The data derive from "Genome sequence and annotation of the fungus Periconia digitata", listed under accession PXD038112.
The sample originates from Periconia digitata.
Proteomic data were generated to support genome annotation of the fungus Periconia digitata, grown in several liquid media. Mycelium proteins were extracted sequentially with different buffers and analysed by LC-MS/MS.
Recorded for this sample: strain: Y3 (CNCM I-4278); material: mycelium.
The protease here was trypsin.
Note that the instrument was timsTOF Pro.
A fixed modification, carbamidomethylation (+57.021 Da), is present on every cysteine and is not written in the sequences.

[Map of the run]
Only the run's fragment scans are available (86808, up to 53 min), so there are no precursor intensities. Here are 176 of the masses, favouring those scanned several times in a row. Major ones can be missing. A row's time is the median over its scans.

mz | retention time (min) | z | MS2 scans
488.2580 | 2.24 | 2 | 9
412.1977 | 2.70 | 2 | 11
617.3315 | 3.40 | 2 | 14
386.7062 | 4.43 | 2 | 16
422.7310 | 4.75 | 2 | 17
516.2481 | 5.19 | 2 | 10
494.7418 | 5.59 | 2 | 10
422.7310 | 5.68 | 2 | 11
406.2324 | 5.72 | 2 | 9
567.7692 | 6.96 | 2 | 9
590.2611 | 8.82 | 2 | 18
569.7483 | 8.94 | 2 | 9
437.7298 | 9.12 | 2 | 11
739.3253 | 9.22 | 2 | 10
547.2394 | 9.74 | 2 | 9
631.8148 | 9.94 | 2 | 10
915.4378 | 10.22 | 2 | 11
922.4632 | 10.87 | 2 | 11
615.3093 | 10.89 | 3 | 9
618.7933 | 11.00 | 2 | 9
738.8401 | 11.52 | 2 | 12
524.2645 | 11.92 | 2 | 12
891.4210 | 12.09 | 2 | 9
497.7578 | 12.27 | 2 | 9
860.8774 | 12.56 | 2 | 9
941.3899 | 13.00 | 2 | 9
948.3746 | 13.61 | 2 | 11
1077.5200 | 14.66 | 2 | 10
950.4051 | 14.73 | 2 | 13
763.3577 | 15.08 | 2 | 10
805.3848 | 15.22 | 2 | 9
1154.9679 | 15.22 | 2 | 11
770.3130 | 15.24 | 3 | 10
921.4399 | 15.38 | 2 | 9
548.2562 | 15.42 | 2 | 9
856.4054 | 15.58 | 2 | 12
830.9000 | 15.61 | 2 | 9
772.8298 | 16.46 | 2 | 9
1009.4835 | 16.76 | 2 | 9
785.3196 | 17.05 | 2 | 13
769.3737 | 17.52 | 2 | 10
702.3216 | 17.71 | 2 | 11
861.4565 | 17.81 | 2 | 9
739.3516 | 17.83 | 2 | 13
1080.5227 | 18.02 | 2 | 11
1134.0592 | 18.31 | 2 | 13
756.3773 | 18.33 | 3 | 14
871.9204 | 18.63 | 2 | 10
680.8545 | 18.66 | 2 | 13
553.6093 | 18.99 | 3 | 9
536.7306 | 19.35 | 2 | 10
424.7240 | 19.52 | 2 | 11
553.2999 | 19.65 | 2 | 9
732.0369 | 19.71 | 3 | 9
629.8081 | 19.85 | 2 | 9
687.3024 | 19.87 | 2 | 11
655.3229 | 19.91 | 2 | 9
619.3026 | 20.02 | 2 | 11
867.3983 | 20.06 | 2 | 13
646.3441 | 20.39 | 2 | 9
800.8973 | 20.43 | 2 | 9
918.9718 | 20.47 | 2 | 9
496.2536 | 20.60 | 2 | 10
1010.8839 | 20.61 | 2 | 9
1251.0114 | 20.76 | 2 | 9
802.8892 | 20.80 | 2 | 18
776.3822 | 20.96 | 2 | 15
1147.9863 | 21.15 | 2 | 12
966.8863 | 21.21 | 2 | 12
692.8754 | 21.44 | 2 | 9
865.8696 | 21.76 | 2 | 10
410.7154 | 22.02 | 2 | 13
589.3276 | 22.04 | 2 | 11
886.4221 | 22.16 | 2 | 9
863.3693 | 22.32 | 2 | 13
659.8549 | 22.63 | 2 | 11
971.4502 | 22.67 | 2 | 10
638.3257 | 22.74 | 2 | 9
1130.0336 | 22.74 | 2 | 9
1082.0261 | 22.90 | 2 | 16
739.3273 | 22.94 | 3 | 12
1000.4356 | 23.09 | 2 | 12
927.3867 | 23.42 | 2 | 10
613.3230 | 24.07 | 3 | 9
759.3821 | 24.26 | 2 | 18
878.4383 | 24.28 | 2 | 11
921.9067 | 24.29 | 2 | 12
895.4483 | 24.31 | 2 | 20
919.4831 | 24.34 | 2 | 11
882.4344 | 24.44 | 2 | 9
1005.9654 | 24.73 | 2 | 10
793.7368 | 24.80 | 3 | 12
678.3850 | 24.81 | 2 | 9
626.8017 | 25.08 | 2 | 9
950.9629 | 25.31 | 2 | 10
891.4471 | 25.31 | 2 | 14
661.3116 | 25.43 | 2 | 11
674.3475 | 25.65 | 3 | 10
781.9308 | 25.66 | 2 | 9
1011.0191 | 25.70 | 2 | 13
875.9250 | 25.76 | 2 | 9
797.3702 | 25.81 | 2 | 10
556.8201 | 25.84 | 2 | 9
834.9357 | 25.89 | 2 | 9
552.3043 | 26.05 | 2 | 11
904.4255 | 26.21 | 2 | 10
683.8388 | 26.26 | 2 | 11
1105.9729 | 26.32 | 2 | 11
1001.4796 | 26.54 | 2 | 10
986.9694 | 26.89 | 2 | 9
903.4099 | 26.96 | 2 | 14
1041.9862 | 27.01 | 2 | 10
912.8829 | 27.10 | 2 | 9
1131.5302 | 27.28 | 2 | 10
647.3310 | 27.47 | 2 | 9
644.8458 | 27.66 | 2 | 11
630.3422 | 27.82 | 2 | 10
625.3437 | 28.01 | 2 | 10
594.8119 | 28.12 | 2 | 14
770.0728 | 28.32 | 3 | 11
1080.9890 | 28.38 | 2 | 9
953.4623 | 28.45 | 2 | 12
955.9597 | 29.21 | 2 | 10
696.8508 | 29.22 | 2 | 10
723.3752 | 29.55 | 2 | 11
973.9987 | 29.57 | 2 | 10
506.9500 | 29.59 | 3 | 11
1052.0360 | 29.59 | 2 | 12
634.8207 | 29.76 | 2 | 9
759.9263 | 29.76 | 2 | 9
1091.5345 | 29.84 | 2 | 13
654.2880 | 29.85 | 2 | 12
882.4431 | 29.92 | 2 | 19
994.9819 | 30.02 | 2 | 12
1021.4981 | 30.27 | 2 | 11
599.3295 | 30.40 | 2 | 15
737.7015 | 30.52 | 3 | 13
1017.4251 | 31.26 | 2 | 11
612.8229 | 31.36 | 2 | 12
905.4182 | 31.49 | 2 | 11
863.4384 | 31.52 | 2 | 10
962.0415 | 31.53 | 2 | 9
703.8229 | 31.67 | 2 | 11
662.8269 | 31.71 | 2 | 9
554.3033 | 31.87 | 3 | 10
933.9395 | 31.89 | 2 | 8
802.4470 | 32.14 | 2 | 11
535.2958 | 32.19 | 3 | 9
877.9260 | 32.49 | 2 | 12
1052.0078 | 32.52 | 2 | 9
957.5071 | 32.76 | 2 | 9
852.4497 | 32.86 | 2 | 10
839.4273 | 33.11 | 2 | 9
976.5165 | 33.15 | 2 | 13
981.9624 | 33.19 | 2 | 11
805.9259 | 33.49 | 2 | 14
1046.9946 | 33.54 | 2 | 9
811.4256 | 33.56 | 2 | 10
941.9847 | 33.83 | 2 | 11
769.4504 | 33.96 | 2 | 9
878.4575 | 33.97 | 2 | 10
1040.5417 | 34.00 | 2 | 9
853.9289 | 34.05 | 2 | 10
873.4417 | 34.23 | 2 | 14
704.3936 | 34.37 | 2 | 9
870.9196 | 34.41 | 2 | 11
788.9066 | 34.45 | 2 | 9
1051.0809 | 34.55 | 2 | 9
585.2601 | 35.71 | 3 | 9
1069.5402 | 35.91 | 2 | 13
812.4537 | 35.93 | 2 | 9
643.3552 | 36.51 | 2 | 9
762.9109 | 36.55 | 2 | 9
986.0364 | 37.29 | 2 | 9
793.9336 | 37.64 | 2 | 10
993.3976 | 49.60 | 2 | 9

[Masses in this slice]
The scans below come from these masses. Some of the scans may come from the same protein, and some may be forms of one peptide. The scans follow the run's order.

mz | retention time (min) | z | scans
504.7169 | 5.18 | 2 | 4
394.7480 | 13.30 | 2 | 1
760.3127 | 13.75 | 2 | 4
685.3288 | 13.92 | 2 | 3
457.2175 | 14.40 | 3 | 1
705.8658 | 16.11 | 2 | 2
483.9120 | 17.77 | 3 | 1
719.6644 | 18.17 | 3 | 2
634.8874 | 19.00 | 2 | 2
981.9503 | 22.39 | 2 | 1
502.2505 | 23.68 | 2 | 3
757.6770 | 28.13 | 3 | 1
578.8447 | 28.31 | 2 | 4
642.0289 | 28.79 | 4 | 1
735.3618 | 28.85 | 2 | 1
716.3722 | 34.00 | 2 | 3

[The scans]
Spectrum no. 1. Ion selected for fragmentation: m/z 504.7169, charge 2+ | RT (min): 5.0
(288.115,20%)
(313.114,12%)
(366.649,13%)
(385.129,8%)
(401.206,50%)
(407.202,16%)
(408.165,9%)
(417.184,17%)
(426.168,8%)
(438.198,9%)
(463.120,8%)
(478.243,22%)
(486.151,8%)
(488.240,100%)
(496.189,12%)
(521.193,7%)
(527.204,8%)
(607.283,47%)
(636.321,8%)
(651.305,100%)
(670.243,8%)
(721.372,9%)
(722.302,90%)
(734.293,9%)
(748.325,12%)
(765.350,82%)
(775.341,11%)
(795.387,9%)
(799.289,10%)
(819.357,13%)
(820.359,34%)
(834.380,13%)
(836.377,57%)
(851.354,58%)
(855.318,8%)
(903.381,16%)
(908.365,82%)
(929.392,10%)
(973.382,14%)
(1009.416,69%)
ID: GDANYSPER
Match probability: 0.99
Source protein: Uncharacterized protein (PDIGIT_LOCUS10217, A0A9W4UKR6)
Peaks accounted for: y3 (401.206), y4 (488.240), b5 (521.193), y5 (651.305), y6-17 (748.325), y6 (765.350), y7-17 (819.357), y7 (836.377)
Probably mixed in: TGEDEATMR, charge 2, m/z 505.21; its peaks: b3 (288.115), y3 (407.202), y5 (607.283), y6 (722.302), y8 (908.365)

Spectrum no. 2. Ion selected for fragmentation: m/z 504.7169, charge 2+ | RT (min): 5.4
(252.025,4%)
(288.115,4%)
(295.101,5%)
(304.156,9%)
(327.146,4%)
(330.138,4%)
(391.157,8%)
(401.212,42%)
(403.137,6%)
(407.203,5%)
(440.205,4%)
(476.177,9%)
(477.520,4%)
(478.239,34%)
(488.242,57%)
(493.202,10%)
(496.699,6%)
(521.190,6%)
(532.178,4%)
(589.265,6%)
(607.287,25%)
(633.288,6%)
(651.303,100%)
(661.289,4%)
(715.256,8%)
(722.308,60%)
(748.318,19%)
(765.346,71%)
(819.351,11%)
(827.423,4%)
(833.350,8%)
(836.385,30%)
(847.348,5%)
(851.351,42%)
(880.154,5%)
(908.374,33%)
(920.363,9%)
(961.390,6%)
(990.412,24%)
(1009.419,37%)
Same precursor as scan 1 and at about the same time. Shared peaks include scan 1's b5, y3, y4, y5, y6 and y7.
ID: GDANYSPER
Match probability: 0.99
Source protein: Uncharacterized protein (PDIGIT_LOCUS10217, A0A9W4UKR6)
Peaks accounted for: y2 (304.156), y3 (401.212), y4 (488.242), a5 (493.202), b5 (521.190), y5-18 (633.288), y5 (651.303), y6-17 (748.318), y6 (765.346), y7-17 (819.351), y7 (836.385)

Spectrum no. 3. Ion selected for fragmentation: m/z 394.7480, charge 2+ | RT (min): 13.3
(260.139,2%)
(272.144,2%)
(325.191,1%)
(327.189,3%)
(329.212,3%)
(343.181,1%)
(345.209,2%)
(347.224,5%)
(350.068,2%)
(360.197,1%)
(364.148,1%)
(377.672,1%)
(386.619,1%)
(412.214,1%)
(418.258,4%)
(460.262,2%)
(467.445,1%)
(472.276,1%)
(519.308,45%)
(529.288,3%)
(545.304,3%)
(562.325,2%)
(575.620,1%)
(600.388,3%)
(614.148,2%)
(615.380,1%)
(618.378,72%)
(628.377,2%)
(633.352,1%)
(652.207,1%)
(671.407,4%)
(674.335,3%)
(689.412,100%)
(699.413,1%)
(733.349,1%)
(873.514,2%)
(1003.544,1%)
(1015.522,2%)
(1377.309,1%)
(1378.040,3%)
ID: VAVTASLK
Match probability: 0.99
Source protein: Thioesterase domain-containing protein (PDIGIT_LOCUS961, A0A9W4U373)
Peaks accounted for: y3-18 (329.212), y7^2+ (345.209), y3 (347.224), y4 (418.258), y5 (519.308), b6 (529.288), y6 (618.378), y7-18 (671.407), y7 (689.412)

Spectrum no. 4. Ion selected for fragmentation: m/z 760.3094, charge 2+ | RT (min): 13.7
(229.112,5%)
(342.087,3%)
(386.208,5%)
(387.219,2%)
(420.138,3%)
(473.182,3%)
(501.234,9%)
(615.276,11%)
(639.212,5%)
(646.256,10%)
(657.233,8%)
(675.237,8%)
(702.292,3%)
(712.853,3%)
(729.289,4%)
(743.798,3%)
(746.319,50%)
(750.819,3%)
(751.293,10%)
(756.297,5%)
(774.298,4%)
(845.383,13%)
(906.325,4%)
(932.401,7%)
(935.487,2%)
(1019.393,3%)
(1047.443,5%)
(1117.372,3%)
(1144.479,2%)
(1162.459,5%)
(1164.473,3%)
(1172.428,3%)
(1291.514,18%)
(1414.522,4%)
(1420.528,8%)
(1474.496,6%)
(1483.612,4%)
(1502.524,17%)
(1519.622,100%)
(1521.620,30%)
ID: VEEDDSVMNDPNR
Match probability: 0.99
Source protein: Transmembrane protein 165 (PDIGIT_LOCUS13224, A0A9W4XVZ1)
Peaks accounted for: b2 (229.112), y3 (386.208), b4 (473.182), y4 (501.234), y5 (615.276), y11^2+ (646.256), b6-18 (657.233), b6 (675.237), y6-17 (729.289), y6 (746.319), precursor-18^2+ (751.293), b7-18 (756.297), b7 (774.298), y7 (845.383), y8 (932.401), b9 (1019.393), y9 (1047.443), b10-17 (1117.372), y10 (1162.459), y11 (1291.514), y12 (1420.528), precursor (1519.622)

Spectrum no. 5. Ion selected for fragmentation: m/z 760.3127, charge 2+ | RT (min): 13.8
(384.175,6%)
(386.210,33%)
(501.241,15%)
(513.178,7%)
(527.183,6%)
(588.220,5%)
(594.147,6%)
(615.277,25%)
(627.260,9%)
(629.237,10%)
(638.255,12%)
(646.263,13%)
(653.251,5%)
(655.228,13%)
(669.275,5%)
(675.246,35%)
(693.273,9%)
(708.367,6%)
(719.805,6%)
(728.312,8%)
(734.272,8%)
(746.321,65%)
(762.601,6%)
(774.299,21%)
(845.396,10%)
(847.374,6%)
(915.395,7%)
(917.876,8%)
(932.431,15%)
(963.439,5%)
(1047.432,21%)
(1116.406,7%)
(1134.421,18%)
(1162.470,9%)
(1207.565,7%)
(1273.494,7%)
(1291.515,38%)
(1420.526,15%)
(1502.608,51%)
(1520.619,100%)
Same precursor as scan 4 and at about the same time. Shared peaks include that scan's y4, y5, y6, y7, y9, y10, y11 and y11^2+.
ID: VEEDDSVMNDPNR
Match probability: 0.99
Source protein: Transmembrane protein 165 (PDIGIT_LOCUS13224, A0A9W4XVZ1)
Peaks accounted for: y3 (386.210), y4 (501.241), b5 (588.220), y5 (615.277), y11^2+ (646.263), b6 (675.246), y6-18 (728.312), y6 (746.321), y7 (845.396), y8-17 (915.395), y8 (932.431), y9 (1047.432), b10-18 (1116.406), b10 (1134.421), y10 (1162.470), y11-18 (1273.494), y11 (1291.515)

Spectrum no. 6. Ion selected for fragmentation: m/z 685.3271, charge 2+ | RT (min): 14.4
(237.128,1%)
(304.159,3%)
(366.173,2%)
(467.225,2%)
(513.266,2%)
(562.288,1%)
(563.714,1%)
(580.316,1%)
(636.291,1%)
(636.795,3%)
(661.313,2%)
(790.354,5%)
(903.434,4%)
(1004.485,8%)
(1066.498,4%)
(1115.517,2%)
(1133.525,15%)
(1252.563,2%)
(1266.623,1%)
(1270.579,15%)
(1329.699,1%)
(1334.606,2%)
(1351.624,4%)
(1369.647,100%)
ID: VHETLEEIDER
Match probability: 0.99
Source protein: Zinc finger protein 207 (PDIGIT_LOCUS7961, A0A9W4UET9)
Peaks accounted for: y2 (304.159), b3 (366.173), b4 (467.225), b5-18 (562.288), y5 (661.313), y6 (790.354), y7 (903.434), y8 (1004.485), b9 (1066.498), y9-18 (1115.517), y9 (1133.525), y10-18 (1252.563), y10 (1270.579), precursor (1369.647)

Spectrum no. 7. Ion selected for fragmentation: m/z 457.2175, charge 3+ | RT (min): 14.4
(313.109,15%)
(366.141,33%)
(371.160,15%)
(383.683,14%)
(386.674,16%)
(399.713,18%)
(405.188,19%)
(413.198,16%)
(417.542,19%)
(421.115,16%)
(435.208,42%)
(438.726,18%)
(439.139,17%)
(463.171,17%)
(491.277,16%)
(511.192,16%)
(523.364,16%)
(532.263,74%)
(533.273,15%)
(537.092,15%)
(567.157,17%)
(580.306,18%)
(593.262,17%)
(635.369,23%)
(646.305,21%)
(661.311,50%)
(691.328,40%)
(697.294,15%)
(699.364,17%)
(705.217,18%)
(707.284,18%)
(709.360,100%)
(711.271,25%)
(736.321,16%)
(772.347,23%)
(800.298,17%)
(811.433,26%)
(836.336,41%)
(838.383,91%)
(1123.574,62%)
ID: VHETLEEIDER
Match probability: 0.70
Alternatives: anything else [0.30]
Source protein: Zinc finger protein 207 (PDIGIT_LOCUS7961, A0A9W4UET9), if the peptide is right
Peaks accounted for: y6-18^2+ (386.674), y4 (532.263), b5 (580.306), y5 (661.311), b6-18 (691.328), b6 (709.360), y6-18 (772.347), b7 (838.383)

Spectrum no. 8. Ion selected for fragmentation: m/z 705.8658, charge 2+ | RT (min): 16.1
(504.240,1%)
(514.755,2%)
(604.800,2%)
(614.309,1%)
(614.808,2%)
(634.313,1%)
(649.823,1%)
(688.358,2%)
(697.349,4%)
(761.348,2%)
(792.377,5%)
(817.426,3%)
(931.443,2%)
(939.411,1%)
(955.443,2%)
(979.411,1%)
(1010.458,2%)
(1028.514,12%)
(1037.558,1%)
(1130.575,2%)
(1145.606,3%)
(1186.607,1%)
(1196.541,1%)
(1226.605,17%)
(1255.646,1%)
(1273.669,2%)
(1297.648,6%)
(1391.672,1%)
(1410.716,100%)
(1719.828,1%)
ID: HQNLTGGTLLGGDK
Match probability: 0.60
Alternatives: anything else [0.40]
Source protein: Thioesterase domain-containing protein (PDIGIT_LOCUS961, A0A9W4U373), if the peptide is right
Peaks accounted for: precursor-17^2+ (697.349), b8-17 (792.377), y9 (817.426), y12 (1145.606), y13-18 (1255.646), y13 (1273.669)

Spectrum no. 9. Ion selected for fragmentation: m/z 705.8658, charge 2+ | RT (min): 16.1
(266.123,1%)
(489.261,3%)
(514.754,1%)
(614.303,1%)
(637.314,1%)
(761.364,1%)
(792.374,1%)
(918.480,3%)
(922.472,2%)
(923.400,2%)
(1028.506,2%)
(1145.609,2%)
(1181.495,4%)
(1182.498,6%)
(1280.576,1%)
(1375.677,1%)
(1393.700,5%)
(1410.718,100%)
ID: HQNLTGGTLLGGDK
Match probability: 0.60
Alternatives: anything else [0.40]
Source protein: Thioesterase domain-containing protein (PDIGIT_LOCUS961, A0A9W4U373), if the peptide is right
Peaks accounted for: b2 (266.123), y5 (489.261), b8-17 (792.374), y10 (918.480), b9 (922.472), y12 (1145.609), precursor (1410.718)

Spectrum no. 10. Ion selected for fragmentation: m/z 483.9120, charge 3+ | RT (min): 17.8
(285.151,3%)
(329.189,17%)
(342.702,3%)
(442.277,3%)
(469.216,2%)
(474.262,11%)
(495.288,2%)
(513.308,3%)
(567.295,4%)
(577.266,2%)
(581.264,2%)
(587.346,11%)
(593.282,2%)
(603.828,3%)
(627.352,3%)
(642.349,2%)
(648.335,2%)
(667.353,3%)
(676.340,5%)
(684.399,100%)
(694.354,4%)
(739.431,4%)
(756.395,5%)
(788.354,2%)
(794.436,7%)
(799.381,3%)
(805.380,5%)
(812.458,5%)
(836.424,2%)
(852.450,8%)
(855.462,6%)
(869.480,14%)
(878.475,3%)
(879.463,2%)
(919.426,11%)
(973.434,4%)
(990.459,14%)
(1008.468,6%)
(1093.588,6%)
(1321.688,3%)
ID: ENLTHVENAIPGR
Match probability: 0.99
Source protein: Zinc finger protein 207 (PDIGIT_LOCUS7961, A0A9W4UET9)
Peaks accounted for: y3 (329.189), y4 (442.277), b8^2+ (469.216), y5 (513.308), b5-18 (577.266), y11^2+ (603.828), y6 (627.352), b6-18 (676.340), b6 (694.354), y7 (756.395), b7-18 (805.380), y8 (855.462), b8-18 (919.426), b9-18 (990.459), b9 (1008.468), y10 (1093.588)
Probably mixed in: VGQPIDIAR, charge 2, m/z 484.77; its peaks: b3 (285.151), y4 (474.262), b5 (495.288), y5 (587.346), y6 (684.399), b8 (794.436), y7 (812.458), y8 (869.480)

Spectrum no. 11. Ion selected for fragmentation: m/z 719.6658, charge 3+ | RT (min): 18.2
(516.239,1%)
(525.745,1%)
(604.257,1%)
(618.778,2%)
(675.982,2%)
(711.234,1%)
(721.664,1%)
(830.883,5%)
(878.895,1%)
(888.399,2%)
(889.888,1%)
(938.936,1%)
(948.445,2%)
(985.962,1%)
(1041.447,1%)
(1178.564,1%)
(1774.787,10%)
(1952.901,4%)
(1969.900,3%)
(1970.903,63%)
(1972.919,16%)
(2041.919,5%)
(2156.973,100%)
ID: DAPVDGFDGKPHQGPYVDDK
Match probability: 0.60
Alternatives: anything else [0.40]
Source protein: Transmembrane protein 165 (PDIGIT_LOCUS13224, A0A9W4XVZ1), if the peptide is right
Peaks accounted for: int(PVDGF) (516.239), b12^2+ (618.778), y16-18^2+ (878.895), y18^2+ (985.962), y9-17 (1041.447), y16 (1774.787), y18-18 (1952.901), y18 (1970.903), y19 (2041.919), precursor (2156.973)

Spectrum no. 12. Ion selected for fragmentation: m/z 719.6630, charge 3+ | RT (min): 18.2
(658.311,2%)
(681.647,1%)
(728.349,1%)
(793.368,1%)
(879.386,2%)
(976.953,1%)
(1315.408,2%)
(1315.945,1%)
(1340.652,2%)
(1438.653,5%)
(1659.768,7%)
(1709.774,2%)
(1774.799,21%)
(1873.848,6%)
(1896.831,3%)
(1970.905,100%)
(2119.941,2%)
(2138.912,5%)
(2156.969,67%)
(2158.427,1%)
ID: DAPVDGFDGKPHQGPYVDDK
Match probability: 0.90
Source protein: Transmembrane protein 165 (PDIGIT_LOCUS13224, A0A9W4XVZ1)
Peaks accounted for: y13^2+ (728.349), y7 (793.368), y16-17^2+ (879.386), y18-18^2+ (976.953), y12 (1340.652), y13-17 (1438.653), y15 (1659.768), y16 (1774.799), y17 (1873.848), y18 (1970.905), precursor (2156.969)

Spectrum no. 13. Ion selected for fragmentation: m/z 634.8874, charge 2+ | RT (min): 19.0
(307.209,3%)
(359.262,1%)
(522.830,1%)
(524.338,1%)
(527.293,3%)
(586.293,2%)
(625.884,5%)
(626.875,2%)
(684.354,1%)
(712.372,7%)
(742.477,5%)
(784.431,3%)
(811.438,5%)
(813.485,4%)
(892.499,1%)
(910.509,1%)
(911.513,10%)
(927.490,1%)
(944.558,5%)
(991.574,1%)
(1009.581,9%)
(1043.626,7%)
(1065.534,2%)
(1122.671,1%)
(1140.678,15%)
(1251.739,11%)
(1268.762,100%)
ID: KPVMAGQVVVLK
Match probability: 0.99
Source protein: Thioesterase domain-containing protein (PDIGIT_LOCUS961, A0A9W4U373)
Peaks accounted for: b3-18 (307.209), y3 (359.262), b5 (527.293), precursor-18^2+ (625.884), b7 (712.372), y7 (742.477), b8 (811.438), b9-18 (892.499), b9 (910.509), y9 (944.558), b10-18 (991.574), b10 (1009.581), y10 (1043.626), b11 (1122.671), y11 (1140.678), precursor (1268.762)

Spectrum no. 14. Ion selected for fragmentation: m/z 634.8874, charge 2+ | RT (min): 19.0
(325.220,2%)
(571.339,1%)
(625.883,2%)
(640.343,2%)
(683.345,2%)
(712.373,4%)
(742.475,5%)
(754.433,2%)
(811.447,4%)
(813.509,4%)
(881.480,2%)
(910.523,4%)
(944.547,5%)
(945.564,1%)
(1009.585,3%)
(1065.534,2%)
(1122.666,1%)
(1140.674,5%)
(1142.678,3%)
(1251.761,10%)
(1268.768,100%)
Same precursor as scan 13 and at about the same time. Shared peaks include scan 13's b7, b8, b9, b10, b11, y7, y9 and y11.
ID: KPVMAGQVVVLK
Match probability: 0.99
Source protein: Thioesterase domain-containing protein (PDIGIT_LOCUS961, A0A9W4U373)
Peaks accounted for: b3 (325.220), precursor-18^2+ (625.883), b7 (712.373), y7 (742.475), b8 (811.447), y8 (813.509), b9 (910.523), y9 (944.547), b10 (1009.585), b11 (1122.666), y11 (1140.674), precursor (1268.768)

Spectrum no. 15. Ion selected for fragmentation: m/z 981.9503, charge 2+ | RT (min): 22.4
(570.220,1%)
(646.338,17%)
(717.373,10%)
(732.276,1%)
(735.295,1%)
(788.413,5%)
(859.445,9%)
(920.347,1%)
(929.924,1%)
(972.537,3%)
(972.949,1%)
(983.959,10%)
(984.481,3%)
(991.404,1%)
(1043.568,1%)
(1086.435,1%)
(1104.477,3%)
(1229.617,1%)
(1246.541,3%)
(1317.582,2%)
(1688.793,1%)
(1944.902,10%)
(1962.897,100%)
ID: STSNSEQDAALAAAPSDLSK
Match probability: 0.90
Source protein: DUF726-domain-containing protein (PDIGIT_LOCUS1620, A0A9W4U3Z1)
Peaks accounted for: y6 (646.338), y7 (717.373), y8 (788.413), y9 (859.445), b9 (920.347), y19-17^2+ (929.924), y10 (972.537), precursor-18^2+ (972.949), b10 (991.404), y11 (1043.568), b11 (1104.477), y13 (1229.617), b13 (1246.541), b14 (1317.582)

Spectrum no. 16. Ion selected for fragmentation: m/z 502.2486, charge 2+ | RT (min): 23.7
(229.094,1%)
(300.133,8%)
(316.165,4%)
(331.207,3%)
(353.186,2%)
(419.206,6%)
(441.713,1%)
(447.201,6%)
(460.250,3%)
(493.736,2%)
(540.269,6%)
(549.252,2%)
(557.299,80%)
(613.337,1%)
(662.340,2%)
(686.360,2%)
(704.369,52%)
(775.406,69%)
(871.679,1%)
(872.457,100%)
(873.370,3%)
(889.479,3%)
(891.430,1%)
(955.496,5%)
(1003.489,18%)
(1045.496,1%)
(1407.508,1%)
ID: MPAFPEGVR
Match probability: 0.99
Source protein: Uncharacterized protein (PDIGIT_LOCUS10217, A0A9W4UKR6)
Peaks accounted for: b3 (300.133), int(PAF) (316.165), y3 (331.207), a4 (419.206), b4 (447.201), y4 (460.250), precursor-17^2+ (493.736), y5-17 (540.269), y5 (557.299), y6-18 (686.360), y6 (704.369), y7 (775.406), y8 (872.457)

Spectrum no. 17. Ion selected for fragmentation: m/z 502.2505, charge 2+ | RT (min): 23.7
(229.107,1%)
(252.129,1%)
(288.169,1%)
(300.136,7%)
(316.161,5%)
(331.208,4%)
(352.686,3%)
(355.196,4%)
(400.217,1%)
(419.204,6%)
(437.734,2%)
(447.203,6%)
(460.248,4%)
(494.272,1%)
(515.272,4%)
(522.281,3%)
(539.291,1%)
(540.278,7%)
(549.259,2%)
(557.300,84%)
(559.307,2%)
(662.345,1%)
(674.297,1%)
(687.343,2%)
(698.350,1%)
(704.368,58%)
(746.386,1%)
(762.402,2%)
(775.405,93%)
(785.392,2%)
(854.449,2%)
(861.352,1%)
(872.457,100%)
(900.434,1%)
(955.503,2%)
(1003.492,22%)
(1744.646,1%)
Same precursor as scan 16 and at about the same time. Recurring here: that scan's b3, b4, y3, y4, y5, y6, y7 and y8.
ID: MPAFPEGVR
Match probability: 0.99
Source protein: Uncharacterized protein (PDIGIT_LOCUS10217, A0A9W4UKR6)
Peaks accounted for: b3 (300.136), int(PAF) (316.161), y3 (331.208), y6^2+ (352.686), b4 (447.203), y4 (460.248), y5-18 (539.291), y5-17 (540.278), y5 (557.300), y6-17 (687.343), y6 (704.368), y7 (775.405), y8-18 (854.449), y8 (872.457), precursor (1003.492)

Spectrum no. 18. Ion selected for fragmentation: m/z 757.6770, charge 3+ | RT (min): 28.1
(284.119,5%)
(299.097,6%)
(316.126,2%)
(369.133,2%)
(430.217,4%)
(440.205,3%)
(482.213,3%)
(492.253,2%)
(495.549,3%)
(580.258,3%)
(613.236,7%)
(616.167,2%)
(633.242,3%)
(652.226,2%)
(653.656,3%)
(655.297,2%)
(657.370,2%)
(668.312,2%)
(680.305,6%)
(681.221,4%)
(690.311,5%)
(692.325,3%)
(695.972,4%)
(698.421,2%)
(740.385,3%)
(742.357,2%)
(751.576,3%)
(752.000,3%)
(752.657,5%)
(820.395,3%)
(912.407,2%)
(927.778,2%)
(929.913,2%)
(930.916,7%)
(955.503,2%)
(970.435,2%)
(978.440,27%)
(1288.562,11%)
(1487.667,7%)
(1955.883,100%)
ID: WEPLEEQAPEGQWSYHER
Match probability: 0.90
Source protein: Uncharacterized protein (PDIGIT_LOCUS10217, A0A9W4UKR6)
Peaks accounted for: b2 (316.126), b5 (655.297), y11^2+ (680.305), precursor-17^3+ (752.000), b7 (912.407), y15^2+ (929.913), y16^2+ (978.440), y10 (1288.562), y12 (1487.667), y16 (1955.883)

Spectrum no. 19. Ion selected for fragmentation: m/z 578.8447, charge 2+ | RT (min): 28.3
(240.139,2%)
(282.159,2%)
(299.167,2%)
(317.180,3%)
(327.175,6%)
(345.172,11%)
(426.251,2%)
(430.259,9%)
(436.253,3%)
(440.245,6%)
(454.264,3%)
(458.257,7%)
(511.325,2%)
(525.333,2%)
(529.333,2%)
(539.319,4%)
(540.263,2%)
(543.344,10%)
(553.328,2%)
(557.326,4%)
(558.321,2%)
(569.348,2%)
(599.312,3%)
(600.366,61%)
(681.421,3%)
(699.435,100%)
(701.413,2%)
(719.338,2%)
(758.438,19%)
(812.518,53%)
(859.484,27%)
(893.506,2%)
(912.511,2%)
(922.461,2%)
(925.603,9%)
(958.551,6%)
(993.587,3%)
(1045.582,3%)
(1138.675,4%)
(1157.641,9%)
ID: SGSLIVGPSIVK
Match probability: 0.90
Source protein: Uncharacterized protein (PDIGIT_LOCUS10217, A0A9W4UKR6)
Peaks accounted for: a4 (317.180), b4 (345.172), a5 (430.259), b5-18 (440.245), b5 (458.257), y5-18 (525.333), a6 (529.333), b6-18 (539.319), y5 (543.344), b6 (557.326), y6 (600.366), y7-18 (681.421), y7 (699.435), y8 (812.518), b10-18 (893.506), y9 (925.603)

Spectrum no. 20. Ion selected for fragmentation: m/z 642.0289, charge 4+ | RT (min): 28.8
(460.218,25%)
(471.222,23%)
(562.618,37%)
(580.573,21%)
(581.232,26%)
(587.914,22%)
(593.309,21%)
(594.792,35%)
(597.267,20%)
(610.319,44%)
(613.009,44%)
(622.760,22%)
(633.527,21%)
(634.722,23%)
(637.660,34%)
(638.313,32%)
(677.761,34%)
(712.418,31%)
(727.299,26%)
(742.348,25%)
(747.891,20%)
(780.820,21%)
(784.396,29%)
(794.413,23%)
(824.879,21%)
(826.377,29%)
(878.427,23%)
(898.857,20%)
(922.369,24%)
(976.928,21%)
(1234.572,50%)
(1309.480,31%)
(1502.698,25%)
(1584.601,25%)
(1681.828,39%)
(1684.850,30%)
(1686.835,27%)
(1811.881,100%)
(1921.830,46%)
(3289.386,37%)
ID: no confident match

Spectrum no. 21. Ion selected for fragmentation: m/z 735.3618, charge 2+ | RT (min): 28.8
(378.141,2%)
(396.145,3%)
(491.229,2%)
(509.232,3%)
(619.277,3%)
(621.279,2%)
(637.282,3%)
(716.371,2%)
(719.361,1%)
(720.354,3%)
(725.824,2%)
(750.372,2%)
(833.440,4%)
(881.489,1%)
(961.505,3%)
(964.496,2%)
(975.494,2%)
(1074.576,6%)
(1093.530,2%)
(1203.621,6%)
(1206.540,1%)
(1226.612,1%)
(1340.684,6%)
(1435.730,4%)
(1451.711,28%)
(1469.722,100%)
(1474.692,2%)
ID: EHELQLVDEMVK
Match probability: 0.99
Source protein: Uncharacterized protein (PDIGIT_LOCUS10217, A0A9W4UKR6)
Peaks accounted for: b3-18 (378.141), b3 (396.145), b4-18 (491.229), b4 (509.232), b5-18 (619.277), y5 (621.279), b5 (637.282), y6 (720.354), b6 (750.372), y7 (833.440), y8 (961.505), y9 (1074.576), b9 (1093.530), y10 (1203.621), b10-18 (1206.540), y11 (1340.684), precursor (1469.722)

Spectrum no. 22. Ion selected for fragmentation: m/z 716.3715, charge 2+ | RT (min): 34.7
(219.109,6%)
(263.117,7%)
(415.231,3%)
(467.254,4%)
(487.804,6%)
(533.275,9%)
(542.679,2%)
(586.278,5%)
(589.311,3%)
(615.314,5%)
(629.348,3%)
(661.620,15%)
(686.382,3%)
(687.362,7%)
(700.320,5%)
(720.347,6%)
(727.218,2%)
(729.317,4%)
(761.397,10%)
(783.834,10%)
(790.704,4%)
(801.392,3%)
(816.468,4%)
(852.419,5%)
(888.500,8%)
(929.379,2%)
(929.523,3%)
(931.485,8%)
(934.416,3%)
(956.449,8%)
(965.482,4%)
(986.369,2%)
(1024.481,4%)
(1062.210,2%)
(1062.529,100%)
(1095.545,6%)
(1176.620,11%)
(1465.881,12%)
ID: no peptide assigned

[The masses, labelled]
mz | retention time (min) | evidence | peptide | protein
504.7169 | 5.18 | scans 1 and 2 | GDANYSPER | Uncharacterized protein (A0A9W4UKR6)
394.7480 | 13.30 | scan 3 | VAVTASLK | Thioesterase domain-containing protein (A0A9W4U373)
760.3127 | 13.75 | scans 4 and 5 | VEEDDSVMNDPNR | Transmembrane protein 165 (A0A9W4XVZ1)
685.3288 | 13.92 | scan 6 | VHETLEEIDER | Zinc finger protein 207 (A0A9W4UET9)
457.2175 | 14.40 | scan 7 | VHETLEEIDER (uncertain) | Zinc finger protein 207 (A0A9W4UET9), if the peptide is right
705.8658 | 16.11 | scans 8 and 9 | HQNLTGGTLLGGDK (uncertain) | Thioesterase domain-containing protein (A0A9W4U373), if the peptide is right
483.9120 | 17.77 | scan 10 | ENLTHVENAIPGR | Zinc finger protein 207 (A0A9W4UET9)
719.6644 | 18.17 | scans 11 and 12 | DAPVDGFDGKPHQGPYVDDK | Transmembrane protein 165 (A0A9W4XVZ1)
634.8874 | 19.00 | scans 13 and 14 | KPVMAGQVVVLK | Thioesterase domain-containing protein (A0A9W4U373)
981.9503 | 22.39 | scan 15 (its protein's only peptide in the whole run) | STSNSEQDAALAAAPSDLSK | DUF726-domain-containing protein (A0A9W4U3Z1) (rests on one peptide)
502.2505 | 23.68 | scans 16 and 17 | MPAFPEGVR | Uncharacterized protein (A0A9W4UKR6)
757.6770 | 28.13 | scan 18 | WEPLEEQAPEGQWSYHER | Uncharacterized protein (A0A9W4UKR6)
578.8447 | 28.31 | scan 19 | SGSLIVGPSIVK | Uncharacterized protein (A0A9W4UKR6)
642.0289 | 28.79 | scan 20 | no label | -
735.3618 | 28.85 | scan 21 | EHELQLVDEMVK | Uncharacterized protein (A0A9W4UKR6)
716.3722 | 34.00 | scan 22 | no label | -

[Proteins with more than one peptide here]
- Scans 1, 2, 16, 17, 18, 19 and 21: 5 peptides of Uncharacterized protein (PDIGIT_LOCUS10217, A0A9W4UKR6). These scans cover residues 107-118, 133-141, 155-163, 201-212 and 216-233 of its 243 residues.
- Scans 3, 13 and 14: 2 peptides of Thioesterase domain-containing protein (PDIGIT_LOCUS961, A0A9W4U373). These scans cover residues 244-251 and 256-267 of its 319 residues. Scans 8 and 9 may belong here too.
- Scans 4, 5 and 12: 2 peptides of Transmembrane protein 165 (PDIGIT_LOCUS13224, A0A9W4XVZ1). These scans cover residues 59-78 and 113-125 of its 521 residues. Scan 11 may belong here too.
- Scans 6 and 10: 2 peptides of Zinc finger protein 207 (PDIGIT_LOCUS7961, A0A9W4UET9). These scans cover residues 67-79 and 140-150 of its 290 residues. Scan 7 may belong here too.